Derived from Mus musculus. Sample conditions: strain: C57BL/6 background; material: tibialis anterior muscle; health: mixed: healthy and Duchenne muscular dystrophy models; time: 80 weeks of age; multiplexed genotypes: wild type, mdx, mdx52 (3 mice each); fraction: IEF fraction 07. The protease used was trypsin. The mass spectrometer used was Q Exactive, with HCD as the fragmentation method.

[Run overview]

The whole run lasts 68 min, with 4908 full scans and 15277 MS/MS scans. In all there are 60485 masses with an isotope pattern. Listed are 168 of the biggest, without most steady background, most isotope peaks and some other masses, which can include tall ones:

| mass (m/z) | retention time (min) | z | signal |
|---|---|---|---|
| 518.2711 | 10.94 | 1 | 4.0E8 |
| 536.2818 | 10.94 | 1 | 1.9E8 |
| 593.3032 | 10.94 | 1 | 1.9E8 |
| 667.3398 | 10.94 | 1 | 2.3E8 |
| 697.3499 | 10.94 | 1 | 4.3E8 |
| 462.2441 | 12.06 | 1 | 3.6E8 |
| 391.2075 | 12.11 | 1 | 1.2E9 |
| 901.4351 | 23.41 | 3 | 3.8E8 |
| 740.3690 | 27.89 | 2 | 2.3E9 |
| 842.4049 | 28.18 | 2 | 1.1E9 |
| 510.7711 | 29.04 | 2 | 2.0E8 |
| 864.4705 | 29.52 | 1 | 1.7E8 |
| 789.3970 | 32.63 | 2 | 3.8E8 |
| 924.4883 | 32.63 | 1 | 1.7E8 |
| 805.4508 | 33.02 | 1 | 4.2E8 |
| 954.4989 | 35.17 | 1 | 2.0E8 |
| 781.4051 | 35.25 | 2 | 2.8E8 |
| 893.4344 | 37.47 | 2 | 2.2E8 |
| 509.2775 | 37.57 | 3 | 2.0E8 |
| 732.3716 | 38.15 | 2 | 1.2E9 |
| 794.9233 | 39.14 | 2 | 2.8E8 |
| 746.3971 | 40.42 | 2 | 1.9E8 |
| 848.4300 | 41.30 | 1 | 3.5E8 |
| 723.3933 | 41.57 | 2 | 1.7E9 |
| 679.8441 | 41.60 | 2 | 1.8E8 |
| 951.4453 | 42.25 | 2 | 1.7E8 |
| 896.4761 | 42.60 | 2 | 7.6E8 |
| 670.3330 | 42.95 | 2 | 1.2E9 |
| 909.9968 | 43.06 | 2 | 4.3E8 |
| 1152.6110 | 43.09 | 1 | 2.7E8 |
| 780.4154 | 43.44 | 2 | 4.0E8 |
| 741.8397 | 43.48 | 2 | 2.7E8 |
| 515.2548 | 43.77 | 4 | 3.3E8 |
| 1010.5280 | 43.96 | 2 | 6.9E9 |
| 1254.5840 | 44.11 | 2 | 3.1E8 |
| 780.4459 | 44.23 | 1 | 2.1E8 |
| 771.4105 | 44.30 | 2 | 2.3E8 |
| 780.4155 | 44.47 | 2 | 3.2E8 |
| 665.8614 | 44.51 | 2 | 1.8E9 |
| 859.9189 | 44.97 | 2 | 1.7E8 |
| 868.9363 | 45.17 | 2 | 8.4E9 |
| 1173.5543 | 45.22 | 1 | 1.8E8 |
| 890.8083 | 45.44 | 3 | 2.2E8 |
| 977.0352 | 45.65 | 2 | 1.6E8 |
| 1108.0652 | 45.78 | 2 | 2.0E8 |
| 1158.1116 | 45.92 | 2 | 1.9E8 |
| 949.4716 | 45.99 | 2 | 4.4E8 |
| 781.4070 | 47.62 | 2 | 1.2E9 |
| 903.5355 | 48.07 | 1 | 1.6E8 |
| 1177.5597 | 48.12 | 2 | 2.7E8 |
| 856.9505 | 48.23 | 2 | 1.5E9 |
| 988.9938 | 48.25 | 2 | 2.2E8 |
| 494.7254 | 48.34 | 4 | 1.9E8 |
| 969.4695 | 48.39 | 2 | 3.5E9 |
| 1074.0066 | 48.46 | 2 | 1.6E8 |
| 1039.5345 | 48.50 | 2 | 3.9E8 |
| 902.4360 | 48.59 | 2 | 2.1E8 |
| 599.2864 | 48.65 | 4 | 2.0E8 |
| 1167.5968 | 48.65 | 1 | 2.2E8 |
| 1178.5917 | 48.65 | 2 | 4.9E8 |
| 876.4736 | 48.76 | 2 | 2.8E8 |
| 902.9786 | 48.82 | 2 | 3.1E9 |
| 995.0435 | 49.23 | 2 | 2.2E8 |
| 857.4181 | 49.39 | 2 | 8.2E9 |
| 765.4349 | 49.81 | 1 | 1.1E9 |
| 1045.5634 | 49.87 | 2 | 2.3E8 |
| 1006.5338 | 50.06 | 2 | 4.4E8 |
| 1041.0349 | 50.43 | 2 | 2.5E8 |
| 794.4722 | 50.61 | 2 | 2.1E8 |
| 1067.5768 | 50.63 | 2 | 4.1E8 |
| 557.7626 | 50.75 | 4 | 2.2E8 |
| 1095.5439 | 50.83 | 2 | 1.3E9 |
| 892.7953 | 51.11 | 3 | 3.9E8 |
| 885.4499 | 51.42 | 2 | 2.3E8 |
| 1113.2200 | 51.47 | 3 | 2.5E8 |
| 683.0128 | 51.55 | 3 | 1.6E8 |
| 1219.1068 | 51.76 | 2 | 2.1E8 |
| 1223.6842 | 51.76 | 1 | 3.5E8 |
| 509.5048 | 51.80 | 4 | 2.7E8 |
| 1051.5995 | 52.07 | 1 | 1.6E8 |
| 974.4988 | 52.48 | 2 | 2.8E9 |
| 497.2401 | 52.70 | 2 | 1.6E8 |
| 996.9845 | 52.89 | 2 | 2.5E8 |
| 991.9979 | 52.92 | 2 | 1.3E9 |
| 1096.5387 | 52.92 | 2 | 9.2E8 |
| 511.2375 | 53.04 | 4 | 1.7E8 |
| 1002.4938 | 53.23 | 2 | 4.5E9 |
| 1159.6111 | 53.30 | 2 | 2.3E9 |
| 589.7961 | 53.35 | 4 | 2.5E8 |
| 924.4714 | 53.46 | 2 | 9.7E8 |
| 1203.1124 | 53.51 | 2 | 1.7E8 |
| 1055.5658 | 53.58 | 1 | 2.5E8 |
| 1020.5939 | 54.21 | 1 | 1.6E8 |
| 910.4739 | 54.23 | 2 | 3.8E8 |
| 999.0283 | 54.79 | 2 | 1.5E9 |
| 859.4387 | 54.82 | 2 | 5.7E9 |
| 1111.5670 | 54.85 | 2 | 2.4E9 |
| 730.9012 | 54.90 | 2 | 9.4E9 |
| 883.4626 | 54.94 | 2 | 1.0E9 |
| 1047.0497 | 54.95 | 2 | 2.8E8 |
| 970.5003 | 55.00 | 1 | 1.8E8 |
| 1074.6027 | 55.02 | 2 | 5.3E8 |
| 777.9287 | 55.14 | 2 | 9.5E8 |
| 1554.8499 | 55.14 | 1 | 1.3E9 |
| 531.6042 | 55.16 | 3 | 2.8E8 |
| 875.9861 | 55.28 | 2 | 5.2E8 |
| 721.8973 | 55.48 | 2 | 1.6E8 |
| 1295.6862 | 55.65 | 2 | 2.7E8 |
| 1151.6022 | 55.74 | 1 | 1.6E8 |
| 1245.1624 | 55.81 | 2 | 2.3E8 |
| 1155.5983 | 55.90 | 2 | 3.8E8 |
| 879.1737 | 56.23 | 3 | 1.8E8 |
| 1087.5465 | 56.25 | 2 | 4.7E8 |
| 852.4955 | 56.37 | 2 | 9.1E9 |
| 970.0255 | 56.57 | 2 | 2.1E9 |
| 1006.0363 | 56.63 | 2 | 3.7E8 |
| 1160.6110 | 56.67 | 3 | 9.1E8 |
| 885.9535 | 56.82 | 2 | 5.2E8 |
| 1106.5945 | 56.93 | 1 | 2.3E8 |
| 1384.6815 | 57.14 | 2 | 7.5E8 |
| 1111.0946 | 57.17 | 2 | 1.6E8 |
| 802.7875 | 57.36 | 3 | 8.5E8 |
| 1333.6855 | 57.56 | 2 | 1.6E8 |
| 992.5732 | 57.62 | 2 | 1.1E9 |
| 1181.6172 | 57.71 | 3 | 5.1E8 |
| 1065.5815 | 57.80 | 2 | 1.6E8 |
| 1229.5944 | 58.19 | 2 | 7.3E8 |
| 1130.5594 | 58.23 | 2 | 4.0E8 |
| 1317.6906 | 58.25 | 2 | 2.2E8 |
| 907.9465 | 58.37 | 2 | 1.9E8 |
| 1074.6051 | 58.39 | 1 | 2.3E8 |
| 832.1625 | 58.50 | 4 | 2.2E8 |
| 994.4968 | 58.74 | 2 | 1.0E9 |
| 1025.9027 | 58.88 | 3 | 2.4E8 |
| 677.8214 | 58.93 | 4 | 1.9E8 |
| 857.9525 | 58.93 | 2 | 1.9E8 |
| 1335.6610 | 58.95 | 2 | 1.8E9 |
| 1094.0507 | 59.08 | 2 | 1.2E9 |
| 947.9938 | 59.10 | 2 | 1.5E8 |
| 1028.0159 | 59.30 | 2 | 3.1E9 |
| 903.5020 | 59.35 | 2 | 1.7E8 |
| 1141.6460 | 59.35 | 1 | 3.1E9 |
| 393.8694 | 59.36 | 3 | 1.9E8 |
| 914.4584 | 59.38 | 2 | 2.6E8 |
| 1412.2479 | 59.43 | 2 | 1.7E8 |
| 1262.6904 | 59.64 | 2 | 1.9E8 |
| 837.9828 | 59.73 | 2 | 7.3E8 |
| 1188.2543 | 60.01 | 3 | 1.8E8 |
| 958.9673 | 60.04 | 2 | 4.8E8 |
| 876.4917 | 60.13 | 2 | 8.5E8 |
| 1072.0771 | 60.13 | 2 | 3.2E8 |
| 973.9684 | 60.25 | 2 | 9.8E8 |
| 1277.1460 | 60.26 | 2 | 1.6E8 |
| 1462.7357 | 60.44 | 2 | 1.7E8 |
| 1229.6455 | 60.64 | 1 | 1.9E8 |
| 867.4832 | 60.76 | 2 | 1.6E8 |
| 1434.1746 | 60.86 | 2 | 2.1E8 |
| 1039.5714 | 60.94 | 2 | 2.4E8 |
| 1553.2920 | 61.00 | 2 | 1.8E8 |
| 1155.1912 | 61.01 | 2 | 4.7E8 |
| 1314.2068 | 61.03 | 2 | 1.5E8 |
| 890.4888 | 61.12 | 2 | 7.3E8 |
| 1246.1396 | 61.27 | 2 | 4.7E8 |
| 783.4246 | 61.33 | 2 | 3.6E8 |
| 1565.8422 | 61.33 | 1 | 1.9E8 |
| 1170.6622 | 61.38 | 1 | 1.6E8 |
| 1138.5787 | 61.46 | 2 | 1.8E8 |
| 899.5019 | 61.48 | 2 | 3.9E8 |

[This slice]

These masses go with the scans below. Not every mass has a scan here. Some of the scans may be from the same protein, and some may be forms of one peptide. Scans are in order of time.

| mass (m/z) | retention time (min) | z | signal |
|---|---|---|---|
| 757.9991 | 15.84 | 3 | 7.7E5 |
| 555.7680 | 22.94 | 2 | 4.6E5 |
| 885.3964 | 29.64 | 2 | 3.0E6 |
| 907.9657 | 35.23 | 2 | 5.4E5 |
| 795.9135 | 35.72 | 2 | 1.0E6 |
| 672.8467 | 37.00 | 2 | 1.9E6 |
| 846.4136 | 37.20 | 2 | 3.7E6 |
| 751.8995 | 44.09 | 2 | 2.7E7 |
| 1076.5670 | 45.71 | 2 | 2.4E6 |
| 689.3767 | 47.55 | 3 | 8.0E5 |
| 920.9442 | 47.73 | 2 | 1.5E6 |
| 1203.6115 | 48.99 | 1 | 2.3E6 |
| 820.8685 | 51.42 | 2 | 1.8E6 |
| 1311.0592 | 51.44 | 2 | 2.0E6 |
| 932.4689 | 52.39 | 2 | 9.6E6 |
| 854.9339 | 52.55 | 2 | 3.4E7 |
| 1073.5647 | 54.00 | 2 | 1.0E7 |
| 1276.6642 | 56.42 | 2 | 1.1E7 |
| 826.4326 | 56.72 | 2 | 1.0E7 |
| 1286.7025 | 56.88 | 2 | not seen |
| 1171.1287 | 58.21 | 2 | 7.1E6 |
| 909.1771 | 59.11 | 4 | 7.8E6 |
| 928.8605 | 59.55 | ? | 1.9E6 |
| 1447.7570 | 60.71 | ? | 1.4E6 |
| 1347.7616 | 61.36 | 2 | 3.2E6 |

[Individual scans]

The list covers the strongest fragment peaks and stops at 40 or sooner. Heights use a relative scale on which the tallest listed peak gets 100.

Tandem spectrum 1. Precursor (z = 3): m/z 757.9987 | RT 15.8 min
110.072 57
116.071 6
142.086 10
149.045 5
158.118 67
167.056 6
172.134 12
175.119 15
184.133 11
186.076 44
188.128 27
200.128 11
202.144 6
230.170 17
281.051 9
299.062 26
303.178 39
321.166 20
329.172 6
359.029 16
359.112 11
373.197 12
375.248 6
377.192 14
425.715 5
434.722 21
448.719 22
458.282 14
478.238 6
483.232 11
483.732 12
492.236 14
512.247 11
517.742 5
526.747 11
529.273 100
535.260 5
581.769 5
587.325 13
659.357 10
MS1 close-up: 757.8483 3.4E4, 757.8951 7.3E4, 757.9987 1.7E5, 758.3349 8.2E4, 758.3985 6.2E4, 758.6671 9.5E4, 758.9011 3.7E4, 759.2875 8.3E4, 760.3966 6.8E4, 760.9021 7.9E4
Ions assigned: [(175.12, "y_1 +R"), (303.18, "y_2 +Q"), (529.27, "y_4 +PE"), (458.28, "b_1 +(+229.16)-K(+100.02)"), (587.33, "b_2 +E"), (448.72, "b_5²⁺ +GDH"), (492.24, "b_6²⁺ +S"), (512.25, "y_4-NH3"), (483.23, "b_6-H2O²⁺"), (526.75, "b_7-H2O²⁺"), (110.07, "imm H"), (230.17, "tag ion"), (483.73, "b_6-H2O²⁺ 13C")]
Top hit: (+229.16)-K(+100.02)EGDHSSQEGDEDPEQR
Conf.: 0.40
Competing matches: anything else (0.60)

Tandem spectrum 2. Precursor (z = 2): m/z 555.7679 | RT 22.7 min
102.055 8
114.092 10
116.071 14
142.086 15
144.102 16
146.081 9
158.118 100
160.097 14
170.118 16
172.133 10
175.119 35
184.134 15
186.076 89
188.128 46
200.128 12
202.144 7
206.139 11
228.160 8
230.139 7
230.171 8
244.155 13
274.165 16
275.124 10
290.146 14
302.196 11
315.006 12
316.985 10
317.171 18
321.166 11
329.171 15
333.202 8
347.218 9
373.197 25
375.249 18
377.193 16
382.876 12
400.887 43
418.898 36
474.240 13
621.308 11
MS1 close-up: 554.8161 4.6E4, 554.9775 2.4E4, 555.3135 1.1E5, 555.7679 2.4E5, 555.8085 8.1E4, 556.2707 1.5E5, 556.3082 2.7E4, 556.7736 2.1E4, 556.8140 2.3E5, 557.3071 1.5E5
Ions assigned: [(175.12, "y_1 +R"), (290.15, "y_2 +D"), (474.24, "b_2 +(+229.16)-DE"), (621.31, "b_3 +F"), (102.06, "imm E"), (230.17, "tag ion")]
Top hit: (+229.16)-DEFAEDR
Conf.: 0.30
Competing matches: anything else (0.70)

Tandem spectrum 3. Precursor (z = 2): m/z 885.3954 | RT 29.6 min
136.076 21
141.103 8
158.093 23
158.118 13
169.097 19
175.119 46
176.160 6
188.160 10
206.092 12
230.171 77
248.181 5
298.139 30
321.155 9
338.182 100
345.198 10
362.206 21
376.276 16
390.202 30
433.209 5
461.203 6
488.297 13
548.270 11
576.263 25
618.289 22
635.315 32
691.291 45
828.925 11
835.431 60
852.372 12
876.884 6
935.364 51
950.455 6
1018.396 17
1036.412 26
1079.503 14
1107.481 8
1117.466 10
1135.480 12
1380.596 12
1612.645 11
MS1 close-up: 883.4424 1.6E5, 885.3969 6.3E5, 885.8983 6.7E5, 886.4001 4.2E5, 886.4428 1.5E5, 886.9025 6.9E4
Ions assigned: [(175.12, "y_1 +R"), (338.18, "y_2 +Y"), (635.32, "y_5 +PAE"), (835.43, "y_7 +TV"), (950.46, "y_8 +D"), (1079.50, "y_9 +E"), (1380.60, "y_12 +GED"), (390.20, "b_1 +(+229.16)-C(+57.02)"), (576.26, "b_3 +GE"), (691.29, "b_4 +D"), (935.36, "b_6 +ED"), (1036.41, "b_7 +T"), (1135.48, "b_8 +V"), (158.09, "y_1-NH3"), (321.16, "y_2-NH3"), (618.29, "y_5-NH3"), (1018.40, "b_7-H2O"), (1117.47, "b_8-H2O"), (362.21, "a_1"), (548.27, "a_3"), (1107.48, "a_8"), (876.88, "precursor-NH3²⁺"), (141.10, "internal-PA-CO"), (169.10, "internal-PA"), (298.14, "internal-PAE"), (461.20, "internal-PAEY"), (136.08, "imm Y"), (230.17, "tag ion")]
Top hit: (+229.16)-C(+57.02)GEDEDTVPAEYR
Conf.: 0.99

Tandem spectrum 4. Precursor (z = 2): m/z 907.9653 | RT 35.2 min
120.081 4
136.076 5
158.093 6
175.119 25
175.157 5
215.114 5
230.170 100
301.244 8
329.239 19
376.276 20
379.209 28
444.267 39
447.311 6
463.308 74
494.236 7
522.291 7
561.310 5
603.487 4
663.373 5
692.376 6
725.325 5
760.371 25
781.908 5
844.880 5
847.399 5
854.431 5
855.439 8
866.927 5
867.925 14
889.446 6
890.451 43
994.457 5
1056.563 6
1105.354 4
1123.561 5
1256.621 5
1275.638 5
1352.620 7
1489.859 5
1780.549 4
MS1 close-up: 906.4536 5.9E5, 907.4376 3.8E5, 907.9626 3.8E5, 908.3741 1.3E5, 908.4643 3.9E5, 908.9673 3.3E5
Ions assigned: [(376.28, "y_1 +K(+229.16)"), (463.31, "y_2 +S"), (692.38, "y_5 +GGD"), (855.44, "y_6 +Y"), (329.24, "b_1 +(+229.16)-V"), (444.27, "b_2 +D"), (760.37, "b_5 +SND"), (847.40, "b_6 +S"), (1123.56, "b_8 +LY"), (1352.62, "b_11 +GGD"), (561.31, "y_3-NH3"), (301.24, "a_1"), (136.08, "imm Y"), (230.17, "tag ion")]
Top hit: (+229.16)-VDSNDSLYGGDSK(+229.16)
Conf.: 0.99

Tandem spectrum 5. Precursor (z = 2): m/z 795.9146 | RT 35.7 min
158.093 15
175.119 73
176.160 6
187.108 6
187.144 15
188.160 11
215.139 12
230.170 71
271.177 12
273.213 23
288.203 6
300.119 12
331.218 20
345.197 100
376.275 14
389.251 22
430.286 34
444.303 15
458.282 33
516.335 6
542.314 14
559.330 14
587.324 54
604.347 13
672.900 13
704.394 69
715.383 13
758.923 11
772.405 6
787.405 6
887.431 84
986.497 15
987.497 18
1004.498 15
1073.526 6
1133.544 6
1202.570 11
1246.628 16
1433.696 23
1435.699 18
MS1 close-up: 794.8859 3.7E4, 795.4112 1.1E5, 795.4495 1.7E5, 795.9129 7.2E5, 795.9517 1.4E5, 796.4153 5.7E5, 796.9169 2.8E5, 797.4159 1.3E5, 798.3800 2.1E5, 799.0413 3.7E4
Ions assigned: [(175.12, "y_1 +R"), (288.20, "y_2 +I"), (389.25, "y_3 +T"), (704.39, "y_6 +VSE"), (1004.50, "y_9 +QGD"), (1133.54, "y_10 +E"), (1246.63, "y_11 +L"), (345.20, "b_1 +(+229.16)-D"), (458.28, "b_2 +L"), (587.32, "b_3 +E"), (715.38, "b_4 +Q"), (772.41, "b_5 +G"), (887.43, "b_6 +D"), (986.50, "b_7 +V"), (1073.53, "b_8 +S"), (1202.57, "b_9 +E"), (158.09, "y_1-NH3"), (271.18, "y_2-NH3"), (430.29, "a_2"), (559.33, "a_3"), (787.41, "precursor-NH3²⁺"), (187.11, "internal-VS"), (187.14, "internal-TI-CO"), (215.14, "internal-TI"), (230.17, "tag ion"), (987.50, "b_7 13C")]
Top hit: (+229.16)-DLEQGDVSETIR
Conf.: 0.99

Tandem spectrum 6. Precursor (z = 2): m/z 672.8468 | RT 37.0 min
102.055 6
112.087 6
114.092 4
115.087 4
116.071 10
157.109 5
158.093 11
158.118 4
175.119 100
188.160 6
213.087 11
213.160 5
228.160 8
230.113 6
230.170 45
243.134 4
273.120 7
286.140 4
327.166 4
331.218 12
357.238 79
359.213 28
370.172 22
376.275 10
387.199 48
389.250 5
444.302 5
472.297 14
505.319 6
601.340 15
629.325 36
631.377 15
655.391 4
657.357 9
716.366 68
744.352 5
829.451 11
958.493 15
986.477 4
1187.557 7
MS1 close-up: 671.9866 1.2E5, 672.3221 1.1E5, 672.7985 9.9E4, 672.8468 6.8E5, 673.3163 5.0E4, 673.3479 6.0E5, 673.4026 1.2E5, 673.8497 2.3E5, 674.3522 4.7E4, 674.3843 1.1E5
Ions assigned: [(175.12, "y_1 +R"), (387.20, "y_3 +PD"), (629.33, "y_5 +IE"), (744.35, "y_6 +D"), (986.48, "y_8 +LE"), (359.21, "b_1 +(+229.16)-E"), (472.30, "b_2 +L"), (601.34, "b_3 +E"), (716.37, "b_4 +D"), (829.45, "b_5 +I"), (958.49, "b_6 +E"), (157.11, "y_1-H2O"), (158.09, "y_1-NH3"), (273.12, "y_2-NH3"), (370.17, "y_3-NH3"), (331.22, "a_1"), (444.30, "a_2"), (213.09, "internal-PD"), (243.13, "internal-LE"), (102.06, "imm E"), (112.09, "imm R-NH3"), (230.17, "tag ion")]
Top hit: (+229.16)-ELEDIEPDR
Conf.: 0.99

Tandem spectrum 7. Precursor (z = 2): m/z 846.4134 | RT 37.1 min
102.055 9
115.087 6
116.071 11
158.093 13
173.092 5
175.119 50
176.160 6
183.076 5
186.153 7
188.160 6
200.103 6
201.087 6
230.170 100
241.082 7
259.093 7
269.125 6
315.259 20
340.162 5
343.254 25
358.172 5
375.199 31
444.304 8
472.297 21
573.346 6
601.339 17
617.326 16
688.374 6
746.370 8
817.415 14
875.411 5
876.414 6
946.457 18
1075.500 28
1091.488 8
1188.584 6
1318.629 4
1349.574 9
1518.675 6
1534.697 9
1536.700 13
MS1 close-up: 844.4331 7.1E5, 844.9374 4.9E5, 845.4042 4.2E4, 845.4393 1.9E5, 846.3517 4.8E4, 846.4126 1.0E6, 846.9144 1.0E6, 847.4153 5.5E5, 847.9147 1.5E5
Ions assigned: [(175.12, "y_1 +R"), (375.20, "y_3 +AE"), (617.33, "y_5 +IE"), (746.37, "y_6 +E"), (875.41, "y_7 +E"), (1091.49, "y_9 +SE"), (1349.57, "y_11 +EE"), (343.25, "b_1 +(+229.16)-I"), (472.30, "b_2 +E"), (601.34, "b_3 +E"), (688.37, "b_4 +S"), (817.42, "b_5 +E"), (946.46, "b_6 +E"), (1075.50, "b_7 +E"), (1188.58, "b_8 +I"), (158.09, "y_1-NH3"), (358.17, "y_3-NH3"), (315.26, "a_1"), (444.30, "a_2"), (573.35, "a_3"), (173.09, "internal-EA-CO"), (183.08, "internal-EA-H2O"), (201.09, "internal-EA"), (241.08, "internal-EE-H2O"), (259.09, "internal-EE"), (102.06, "imm E"), (230.17, "tag ion"), (876.41, "y_7 13C")]
Top hit: (+229.16)-IEESEEEIEAER
Conf.: 0.75
Competing matches: anything else (0.25)

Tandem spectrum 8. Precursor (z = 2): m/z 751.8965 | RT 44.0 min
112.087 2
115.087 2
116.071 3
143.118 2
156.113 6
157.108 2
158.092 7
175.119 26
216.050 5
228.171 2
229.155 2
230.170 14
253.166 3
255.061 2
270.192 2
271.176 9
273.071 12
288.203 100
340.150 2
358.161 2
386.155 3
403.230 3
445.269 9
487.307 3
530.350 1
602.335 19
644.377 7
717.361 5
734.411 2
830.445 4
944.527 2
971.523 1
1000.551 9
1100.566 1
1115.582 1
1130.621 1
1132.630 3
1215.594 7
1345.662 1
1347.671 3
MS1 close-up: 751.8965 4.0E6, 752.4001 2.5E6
Ions assigned: [(175.12, "y_1 +R"), (288.20, "y_2 +L"), (403.23, "y_3 +D"), (971.52, "b_6"), (1100.57, "b_7 +E"), (1215.59, "b_8 +D"), (157.11, "y_1-H2O"), (158.09, "y_1-NH3"), (270.19, "y_2-H2O"), (271.18, "y_2-NH3"), (340.15, "internal-EDL-H2O"), (358.16, "internal-EDL"), (112.09, "imm R-NH3"), (230.17, "tag ion")]
Top hit: (+229.16)-HVNDLYEDLR
Conf.: 0.90

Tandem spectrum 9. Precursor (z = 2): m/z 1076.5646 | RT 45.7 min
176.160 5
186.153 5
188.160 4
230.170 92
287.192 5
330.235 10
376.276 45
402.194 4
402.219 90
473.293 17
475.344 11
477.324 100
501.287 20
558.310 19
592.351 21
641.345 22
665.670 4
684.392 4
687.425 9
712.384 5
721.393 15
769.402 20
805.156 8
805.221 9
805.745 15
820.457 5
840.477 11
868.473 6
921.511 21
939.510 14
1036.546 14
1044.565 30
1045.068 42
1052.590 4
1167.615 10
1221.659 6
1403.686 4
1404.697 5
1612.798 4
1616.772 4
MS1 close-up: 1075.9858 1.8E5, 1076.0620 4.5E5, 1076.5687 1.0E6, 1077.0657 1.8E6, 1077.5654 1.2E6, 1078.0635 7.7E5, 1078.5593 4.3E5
Ions assigned: [(376.28, "y_1 +K(+229.16)"), (477.32, "y_2 +T"), (592.35, "y_3 +D"), (721.39, "y_4 +E"), (820.46, "y_5 +V"), (921.51, "y_6 +T"), (1036.55, "y_7 +D"), (287.19, "b_1 +(+229.16)-G"), (402.22, "b_2 +D"), (501.29, "b_3 +V"), (558.31, "b_4 +G"), (641.35, "b_5-CH4SO"), (712.38, "b_6-CH4SO"), (769.40, "b_7-CH4SO"), (868.47, "b_8-CH4SO"), (939.51, "b_9-CH4SO"), (1052.59, "b_10-CH4SO"), (1167.62, "b_11-CH4SO"), (473.29, "a_3"), (1044.57, "precursor-CH4SO²⁺"), (230.17, "tag ion"), (1045.07, "precursor-CH4SO²⁺ 13C")]
Top hit: (+229.16)-GDVGM(+15.99)AGVAIDTVEDTK(+229.16)
Conf.: 0.99

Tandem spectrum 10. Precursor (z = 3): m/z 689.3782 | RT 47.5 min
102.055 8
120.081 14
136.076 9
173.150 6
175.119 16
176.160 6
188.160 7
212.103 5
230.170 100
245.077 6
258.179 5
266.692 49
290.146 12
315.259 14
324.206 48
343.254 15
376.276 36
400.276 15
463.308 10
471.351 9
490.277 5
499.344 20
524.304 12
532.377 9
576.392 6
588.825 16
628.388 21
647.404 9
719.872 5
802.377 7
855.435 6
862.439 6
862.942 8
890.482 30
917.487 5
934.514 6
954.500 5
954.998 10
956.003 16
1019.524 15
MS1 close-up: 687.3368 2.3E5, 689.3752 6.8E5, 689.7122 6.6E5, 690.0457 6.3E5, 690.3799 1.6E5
Ions assigned: [(376.28, "y_1 +K(+229.16)"), (532.38, "y_2 +R"), (266.69, "y_2²⁺"), (647.40, "y_3 +D"), (324.21, "y_3²⁺"), (934.51, "y_6 +TAD"), (524.30, "y_7²⁺ +I"), (588.83, "y_8²⁺ +E"), (719.87, "y_10²⁺ +FD"), (862.44, "y_13²⁺ +GVE"), (343.25, "b_1 +(+229.16)-L"), (400.28, "b_2 +G"), (499.34, "b_3 +V"), (628.39, "b_4 +E"), (890.48, "b_6 +FD"), (1019.52, "b_7 +E"), (258.18, "y_2-NH3²⁺"), (917.49, "y_6-NH3"), (315.26, "a_1"), (471.35, "a_3"), (245.08, "internal-DE"), (102.06, "imm E"), (120.08, "imm F"), (230.17, "tag ion"), (862.94, "y_13²⁺ 13C")]
Top hit: (+229.16)-LGVEFDEITADDRK(+229.16)
Conf.: 0.99

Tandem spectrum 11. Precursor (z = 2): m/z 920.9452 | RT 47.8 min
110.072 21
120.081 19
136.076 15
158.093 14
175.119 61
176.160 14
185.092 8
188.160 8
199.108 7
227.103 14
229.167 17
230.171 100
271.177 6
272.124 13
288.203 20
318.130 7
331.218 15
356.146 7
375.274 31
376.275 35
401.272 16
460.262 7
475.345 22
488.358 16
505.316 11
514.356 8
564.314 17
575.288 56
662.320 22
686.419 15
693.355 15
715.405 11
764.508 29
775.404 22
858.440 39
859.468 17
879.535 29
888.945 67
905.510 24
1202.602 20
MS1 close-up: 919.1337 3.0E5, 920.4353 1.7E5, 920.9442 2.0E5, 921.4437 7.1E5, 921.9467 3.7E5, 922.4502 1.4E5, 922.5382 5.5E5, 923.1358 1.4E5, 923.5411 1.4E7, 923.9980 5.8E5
Ions assigned: [(175.12, "y_1 +R"), (288.20, "y_2 +L"), (564.31, "y_4 +EF"), (693.36, "y_5 +E"), (331.22, "b_1 +(+229.16)-T"), (460.26, "b_2 +E"), (575.29, "b_3 +D"), (662.32, "b_4 +S"), (775.40, "b_5 +L"), (158.09, "y_1-NH3"), (271.18, "y_2-NH3"), (1202.60, "y_10-CH4SO"), (858.44, "b_6-CH4SO"), (888.95, "precursor-CH4SO²⁺"), (356.15, "internal-PEE"), (120.08, "imm F"), (230.17, "tag ion")]
Top hit: (+229.16)-TEDSLM(+15.99)PEEEFLR
Conf.: 0.99

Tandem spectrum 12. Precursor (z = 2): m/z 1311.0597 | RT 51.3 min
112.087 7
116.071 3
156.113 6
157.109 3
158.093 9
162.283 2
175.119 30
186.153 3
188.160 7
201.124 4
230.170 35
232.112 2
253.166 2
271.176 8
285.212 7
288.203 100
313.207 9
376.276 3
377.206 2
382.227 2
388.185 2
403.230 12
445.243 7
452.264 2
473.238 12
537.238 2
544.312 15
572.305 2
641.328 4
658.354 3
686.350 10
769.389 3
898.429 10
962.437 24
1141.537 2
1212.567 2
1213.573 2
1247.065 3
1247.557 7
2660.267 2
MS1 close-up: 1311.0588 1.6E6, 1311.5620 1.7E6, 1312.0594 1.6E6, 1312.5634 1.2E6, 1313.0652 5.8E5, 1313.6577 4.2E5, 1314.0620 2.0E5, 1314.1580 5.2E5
Ions assigned: [(175.12, "y_1 +R"), (288.20, "y_2 +L"), (403.23, "y_3 +D"), (962.44, "y_8"), (377.21, "b_1 +(+229.16)-M(+15.99)"), (537.24, "b_2 +C(+57.02)"), (157.11, "y_1-H2O"), (158.09, "y_1-NH3"), (271.18, "y_2-NH3"), (473.24, "b_2-CH4SO"), (572.31, "b_3-CH4SO"), (686.35, "b_4-CH4SO"), (112.09, "imm R-NH3"), (230.17, "tag ion")]
Top hit: (+229.16)-M(+15.99)C(+57.02)VNM(+15.99)EWGAFGDNGC(+57.02)LDDLR
Conf.: 0.90

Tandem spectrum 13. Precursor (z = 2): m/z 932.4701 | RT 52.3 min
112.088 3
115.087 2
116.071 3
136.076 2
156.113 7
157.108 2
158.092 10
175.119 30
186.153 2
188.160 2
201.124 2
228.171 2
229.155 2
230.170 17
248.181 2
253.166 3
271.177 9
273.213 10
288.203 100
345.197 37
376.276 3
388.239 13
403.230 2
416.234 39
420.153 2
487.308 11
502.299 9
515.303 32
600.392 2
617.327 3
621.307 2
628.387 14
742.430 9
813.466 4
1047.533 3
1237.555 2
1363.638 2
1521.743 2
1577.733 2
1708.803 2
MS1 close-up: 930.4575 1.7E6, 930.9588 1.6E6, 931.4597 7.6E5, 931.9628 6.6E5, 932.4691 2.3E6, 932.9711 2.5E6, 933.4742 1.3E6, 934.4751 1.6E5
Ions assigned: [(175.12, "y_1 +R"), (288.20, "y_2 +I"), (1047.53, "y_9"), (388.24, "b_2 +(+229.16)-SA"), (157.11, "y_1-H2O"), (158.09, "y_1-NH3"), (271.18, "y_2-NH3"), (112.09, "imm R-NH3"), (136.08, "imm Y"), (230.17, "tag ion")]
Top hit: (+229.16)-SAEHYTETALDEIR
Conf.: 0.65
Competing matches: (+229.16)-SAEHYTETALEDIR (0.25)
The peaks leave doubt about the order of one residue pair.

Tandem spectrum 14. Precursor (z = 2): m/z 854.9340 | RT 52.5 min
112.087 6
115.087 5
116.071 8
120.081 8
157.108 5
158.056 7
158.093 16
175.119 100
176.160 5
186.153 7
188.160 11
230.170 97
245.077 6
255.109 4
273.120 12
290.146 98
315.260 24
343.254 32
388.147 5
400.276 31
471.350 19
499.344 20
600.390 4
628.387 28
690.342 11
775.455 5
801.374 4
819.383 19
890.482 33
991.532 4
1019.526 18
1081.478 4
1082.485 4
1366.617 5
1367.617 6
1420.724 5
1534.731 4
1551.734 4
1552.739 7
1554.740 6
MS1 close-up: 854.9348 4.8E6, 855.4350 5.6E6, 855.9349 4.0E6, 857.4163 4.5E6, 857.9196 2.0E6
Compared with scan 10, the neutral mass is about 357.26 Da lighter. The peaks in common include that scan's b_1, b_2, b_3, b_4, b_6 and b_7. Moved by the same mass: scan 10's y_2 to 175.12 (y_1 here), y_3 to 290.15 (y_2 here).
Ions assigned: [(175.12, "y_1 +R"), (290.15, "y_2 +D"), (690.34, "y_6"), (819.38, "y_7 +E"), (1081.48, "y_9 +FD"), (1366.62, "y_12 +GVE"), (343.25, "b_1 +(+229.16)-L"), (400.28, "b_2 +G"), (499.34, "b_3 +V"), (628.39, "b_4 +E"), (775.46, "b_5 +F"), (890.48, "b_6 +D"), (1019.53, "b_7 +E"), (157.11, "y_1-H2O"), (158.09, "y_1-NH3"), (273.12, "y_2-NH3"), (388.15, "y_3-NH3"), (801.37, "y_7-H2O"), (315.26, "a_1"), (471.35, "a_3"), (600.39, "a_4"), (991.53, "a_7"), (245.08, "internal-DE"), (112.09, "imm R-NH3"), (120.08, "imm F"), (230.17, "tag ion"), (1082.49, "y_9 13C"), (1367.62, "y_12 13C")]
Top hit: (+229.16)-LGVEFDEITADDR
Conf.: 0.99

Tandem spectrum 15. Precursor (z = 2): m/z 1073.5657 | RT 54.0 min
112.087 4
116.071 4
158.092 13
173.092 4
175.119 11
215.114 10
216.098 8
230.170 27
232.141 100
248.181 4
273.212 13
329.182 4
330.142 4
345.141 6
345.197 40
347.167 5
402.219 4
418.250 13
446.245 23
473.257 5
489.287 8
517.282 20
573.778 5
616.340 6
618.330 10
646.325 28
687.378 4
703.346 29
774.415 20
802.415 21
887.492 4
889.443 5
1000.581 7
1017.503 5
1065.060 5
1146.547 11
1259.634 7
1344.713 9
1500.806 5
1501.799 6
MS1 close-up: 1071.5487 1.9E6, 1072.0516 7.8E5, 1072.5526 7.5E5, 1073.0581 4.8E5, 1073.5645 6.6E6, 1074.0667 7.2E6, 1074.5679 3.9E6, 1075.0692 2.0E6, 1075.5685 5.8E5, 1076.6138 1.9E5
Ions assigned: [(175.12, "y_1 +R"), (232.14, "y_2 +G"), (347.17, "y_3 +D"), (616.34, "y_6 +GLV"), (687.38, "y_7 +A"), (774.42, "y_8 +S"), (887.49, "y_9 +I"), (1000.58, "y_10 +L"), (1344.71, "y_13 +SQE"), (1500.81, "y_15 +GV"), (345.20, "b_1 +(+229.16)-D"), (446.25, "b_2 +T"), (517.28, "b_3 +A"), (646.33, "b_4 +E"), (703.35, "b_5 +G"), (802.42, "b_6 +V"), (889.44, "b_7 +S"), (1017.50, "b_8 +Q"), (1146.55, "b_9 +E"), (1259.63, "b_10 +L"), (158.09, "y_1-NH3"), (215.11, "y_2-NH3"), (330.14, "y_3-NH3"), (418.25, "a_2"), (489.29, "a_3"), (618.33, "a_4"), (1065.06, "precursor-NH3²⁺"), (173.09, "internal-TA"), (216.10, "internal-SQ"), (329.18, "internal-ISAG"), (345.14, "internal-SQE"), (112.09, "imm R-NH3"), (230.17, "tag ion"), (1501.80, "y_15 13C")]
Top hit: (+229.16)-DTAEGVSQELISAGLVDGR
Conf.: 0.99

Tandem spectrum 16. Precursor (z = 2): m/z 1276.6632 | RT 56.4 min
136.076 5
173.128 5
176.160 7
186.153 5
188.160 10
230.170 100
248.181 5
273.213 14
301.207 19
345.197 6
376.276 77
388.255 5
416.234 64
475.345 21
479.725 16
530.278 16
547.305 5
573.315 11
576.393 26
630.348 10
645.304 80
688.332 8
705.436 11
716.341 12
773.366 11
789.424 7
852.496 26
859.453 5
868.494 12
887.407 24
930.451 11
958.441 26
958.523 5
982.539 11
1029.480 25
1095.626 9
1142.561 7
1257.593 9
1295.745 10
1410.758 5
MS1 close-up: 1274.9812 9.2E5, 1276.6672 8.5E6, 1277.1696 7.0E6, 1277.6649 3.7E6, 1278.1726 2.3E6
Ions assigned: [(376.28, "y_1 +K(+229.16)"), (475.35, "y_2 +V"), (576.39, "y_3 +T"), (705.44, "y_4 +E"), (868.49, "y_5 +Y"), (982.54, "y_6 +N"), (1095.63, "y_7 +L"), (1295.75, "y_9 +SL"), (1410.76, "y_10 +D"), (301.21, "b_1 +(+229.16)-A"), (416.23, "b_2 +D"), (530.28, "b_3 +N"), (645.30, "b_4 +D"), (716.34, "b_5 +A"), (773.37, "b_6 +G"), (887.41, "b_7 +N"), (958.44, "b_8 +A"), (1029.48, "b_9 +A"), (1142.56, "b_10 +I"), (1257.59, "b_11 +D"), (273.21, "a_1"), (930.45, "a_8"), (136.08, "imm Y"), (230.17, "tag ion")]
Top hit: (+229.16)-ADNDAGNAAIDSLLNYETVK(+229.16)
Conf.: 0.99

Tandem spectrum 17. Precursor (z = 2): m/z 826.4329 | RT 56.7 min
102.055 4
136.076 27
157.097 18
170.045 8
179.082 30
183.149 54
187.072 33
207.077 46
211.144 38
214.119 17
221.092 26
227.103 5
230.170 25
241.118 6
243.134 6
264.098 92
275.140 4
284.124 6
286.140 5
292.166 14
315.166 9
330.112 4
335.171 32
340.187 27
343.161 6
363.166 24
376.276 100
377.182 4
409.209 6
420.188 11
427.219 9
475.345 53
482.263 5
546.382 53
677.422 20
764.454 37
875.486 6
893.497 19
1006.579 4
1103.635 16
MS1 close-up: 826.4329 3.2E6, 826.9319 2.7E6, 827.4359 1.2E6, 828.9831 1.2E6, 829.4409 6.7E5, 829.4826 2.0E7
Ions assigned: no assignments
Top hit: no reliable match

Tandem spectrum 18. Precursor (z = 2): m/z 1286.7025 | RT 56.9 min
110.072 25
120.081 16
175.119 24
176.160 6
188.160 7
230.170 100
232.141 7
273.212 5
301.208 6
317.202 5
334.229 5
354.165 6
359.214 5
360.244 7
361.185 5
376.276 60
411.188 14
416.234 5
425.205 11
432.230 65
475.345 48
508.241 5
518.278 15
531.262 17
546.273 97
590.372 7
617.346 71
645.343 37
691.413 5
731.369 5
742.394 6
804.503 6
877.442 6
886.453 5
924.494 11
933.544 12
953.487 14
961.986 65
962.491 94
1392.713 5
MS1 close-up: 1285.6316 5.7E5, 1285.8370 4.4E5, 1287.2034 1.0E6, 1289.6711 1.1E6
Ions assigned: [(376.28, "y_1 +K(+229.16)"), (475.35, "y_2 +V"), (590.37, "y_3 +D"), (691.41, "y_4 +T"), (804.50, "y_5 +L"), (933.54, "y_6 +E"), (317.20, "b_1 +(+229.16)-S"), (432.23, "b_2 +D"), (546.27, "b_3 +N"), (645.34, "b_4 +V"), (742.39, "b_5 +P"), (518.28, "a_3"), (617.35, "a_4"), (411.19, "internal-PPTD"), (508.24, "internal-PPPTD"), (120.08, "imm F"), (230.17, "tag ion")]
Top hit: (+229.16)-SDNVPPPTDLQFVELTDVK(+229.16)
Conf.: 0.99

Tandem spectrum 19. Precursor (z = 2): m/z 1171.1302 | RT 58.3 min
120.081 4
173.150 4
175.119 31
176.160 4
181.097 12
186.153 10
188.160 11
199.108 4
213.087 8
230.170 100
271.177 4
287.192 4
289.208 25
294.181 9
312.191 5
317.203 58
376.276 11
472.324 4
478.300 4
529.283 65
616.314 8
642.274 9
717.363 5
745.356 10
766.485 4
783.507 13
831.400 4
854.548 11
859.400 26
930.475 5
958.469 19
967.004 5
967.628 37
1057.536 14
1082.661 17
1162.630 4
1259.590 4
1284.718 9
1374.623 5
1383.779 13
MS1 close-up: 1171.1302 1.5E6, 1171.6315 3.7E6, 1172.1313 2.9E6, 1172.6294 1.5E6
Ions assigned: [(175.12, "y_1 +R"), (472.32, "y_4 +LAL"), (783.51, "y_7 +PTL"), (854.55, "y_8 +A"), (967.63, "y_9 +L"), (1082.66, "y_10 +D"), (1284.72, "y_12 +SD"), (1383.78, "y_13 +V"), (317.20, "b_1 +(+229.16)-S"), (529.28, "b_3 +PD"), (616.31, "b_4 +S"), (745.36, "b_5 +E"), (859.40, "b_6 +N"), (958.47, "b_7 +V"), (1057.54, "b_8 +V"), (1259.59, "b_10 +SD"), (1374.62, "b_11 +D"), (271.18, "y_2-NH3"), (766.49, "y_7-NH3"), (289.21, "a_1"), (717.36, "a_5"), (831.40, "a_6"), (930.48, "a_7"), (181.10, "internal-PT-H2O"), (199.11, "internal-PT"), (213.09, "internal-PD"), (294.18, "internal-PTL-H2O"), (312.19, "internal-PTL"), (642.27, "internal-PDSENV"), (230.17, "tag ion")]
Top hit: (+229.16)-SPDSENVVSDDLAPTLLALR
Conf.: 0.99

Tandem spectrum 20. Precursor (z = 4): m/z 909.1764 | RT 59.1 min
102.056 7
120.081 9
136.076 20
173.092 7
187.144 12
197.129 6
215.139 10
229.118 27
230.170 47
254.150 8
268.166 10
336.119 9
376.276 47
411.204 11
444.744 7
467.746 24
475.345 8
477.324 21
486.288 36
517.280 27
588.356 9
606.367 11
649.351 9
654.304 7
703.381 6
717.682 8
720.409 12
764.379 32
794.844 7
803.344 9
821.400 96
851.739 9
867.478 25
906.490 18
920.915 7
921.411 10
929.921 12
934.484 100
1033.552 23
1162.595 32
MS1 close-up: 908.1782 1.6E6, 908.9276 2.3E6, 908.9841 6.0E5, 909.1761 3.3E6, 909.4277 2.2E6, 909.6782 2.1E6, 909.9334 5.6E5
Ions assigned: no assignments
Top hit: unknown

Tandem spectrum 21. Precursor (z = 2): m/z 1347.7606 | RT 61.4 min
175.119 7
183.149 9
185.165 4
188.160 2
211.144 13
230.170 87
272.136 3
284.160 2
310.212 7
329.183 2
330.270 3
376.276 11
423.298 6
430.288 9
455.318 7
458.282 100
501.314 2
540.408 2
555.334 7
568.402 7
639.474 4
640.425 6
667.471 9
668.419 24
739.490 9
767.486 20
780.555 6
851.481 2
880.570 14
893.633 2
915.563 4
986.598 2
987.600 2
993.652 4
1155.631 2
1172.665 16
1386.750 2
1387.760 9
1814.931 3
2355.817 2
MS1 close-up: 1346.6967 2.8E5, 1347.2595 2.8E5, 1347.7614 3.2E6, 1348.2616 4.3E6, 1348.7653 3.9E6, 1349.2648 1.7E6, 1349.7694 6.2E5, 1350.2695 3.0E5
Ions assigned: [(175.12, "y_1 +R"), (501.31, "y_4 +VLN"), (915.56, "y_8"), (986.60, "y_9 +A"), (1172.67, "y_11 +GE"), (1386.75, "y_13 +VD"), (458.28, "b_1 +(+229.16)-K(+100.02)"), (555.33, "b_2 +P"), (668.42, "b_3 +L"), (767.49, "b_4 +V"), (880.57, "b_5 +I"), (993.65, "b_6 +I"), (272.14, "y_2-NH3"), (1155.63, "y_11-NH3"), (430.29, "a_1"), (640.43, "a_3"), (739.49, "a_4"), (183.15, "internal-PL-CO"), (211.14, "internal-PL"), (310.21, "internal-PLV"), (423.30, "internal-PLVI"), (230.17, "tag ion"), (987.60, "y_9 13C")]
Top hit: (+229.16)-K(+100.02)PLVIIAEDVDGEALSTLVLNR
Conf.: 0.90

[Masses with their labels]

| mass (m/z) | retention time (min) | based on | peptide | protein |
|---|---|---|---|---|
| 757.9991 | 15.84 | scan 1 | (+229.16)-K(+100.02)EGDHSSQEGDEDPEQR (only a guess) | Hrc, if the peptide is right |
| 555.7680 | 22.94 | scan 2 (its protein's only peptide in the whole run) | (+229.16)-DEFAEDR (only a guess) | Acacb, if the peptide is right (rests on one peptide) |
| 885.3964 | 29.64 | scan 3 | (+229.16)-C(+57.02)GEDEDTVPAEYR | Cast |
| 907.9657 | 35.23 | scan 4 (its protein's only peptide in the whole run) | (+229.16)-VDSNDSLYGGDSK(+229.16) | Vps35l (rests on one peptide) |
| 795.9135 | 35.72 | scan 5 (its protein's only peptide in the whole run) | (+229.16)-DLEQGDVSETIR | Lig3 (rests on one peptide) |
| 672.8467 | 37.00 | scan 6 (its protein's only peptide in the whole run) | (+229.16)-ELEDIEPDR | Lmod2 (rests on one peptide) |
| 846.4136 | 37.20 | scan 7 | (+229.16)-IEESEEEIEAER (uncertain) | - |
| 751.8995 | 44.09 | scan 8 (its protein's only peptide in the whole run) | (+229.16)-HVNDLYEDLR | Dst (rests on one peptide) |
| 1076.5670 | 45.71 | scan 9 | (+229.16)-GDVGM(+15.99)AGVAIDTVEDTK(+229.16) | Mmut |
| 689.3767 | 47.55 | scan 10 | (+229.16)-LGVEFDEITADDRK(+229.16) | Fabp4 |
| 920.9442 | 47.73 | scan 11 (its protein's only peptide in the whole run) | (+229.16)-TEDSLM(+15.99)PEEEFLR | Sf3a1 (rests on one peptide) |
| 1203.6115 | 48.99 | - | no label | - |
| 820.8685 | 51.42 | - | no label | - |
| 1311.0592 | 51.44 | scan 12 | (+229.16)-M(+15.99)C(+57.02)VNM(+15.99)EWGAFGDNGC(+57.02)LDDLR | Hk2 |
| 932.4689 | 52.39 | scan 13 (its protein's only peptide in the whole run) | (+229.16)-SAEHYTETALDEIR (uncertain) | Srpk1, if the peptide is right (rests on one peptide) |
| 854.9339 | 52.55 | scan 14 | (+229.16)-LGVEFDEITADDR | Fabp4 |
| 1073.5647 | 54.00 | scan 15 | (+229.16)-DTAEGVSQELISAGLVDGR | Oxsr1 |
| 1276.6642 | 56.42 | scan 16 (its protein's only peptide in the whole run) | (+229.16)-ADNDAGNAAIDSLLNYETVK(+229.16) | Abcb7 (rests on one peptide) |
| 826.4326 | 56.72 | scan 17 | no label | - |
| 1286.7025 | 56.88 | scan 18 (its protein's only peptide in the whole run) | (+229.16)-SDNVPPPTDLQFVELTDVK(+229.16) | Fn1 (rests on one peptide) |
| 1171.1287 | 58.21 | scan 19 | (+229.16)-SPDSENVVSDDLAPTLLALR | a variant or close relative of Cmya5 |
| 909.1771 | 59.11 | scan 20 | no label | - |
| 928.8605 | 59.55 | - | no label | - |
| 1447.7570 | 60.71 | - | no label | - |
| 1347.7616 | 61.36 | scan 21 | (+229.16)-K(+100.02)PLVIIAEDVDGEALSTLVLNR | Hspd1 |

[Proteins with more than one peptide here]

- Scans 10 and 14: 2 peptides of Fatty acid-binding protein, adipocyte (Fabp4, P04117). These scans cover residues 67-80 of its 132 residues.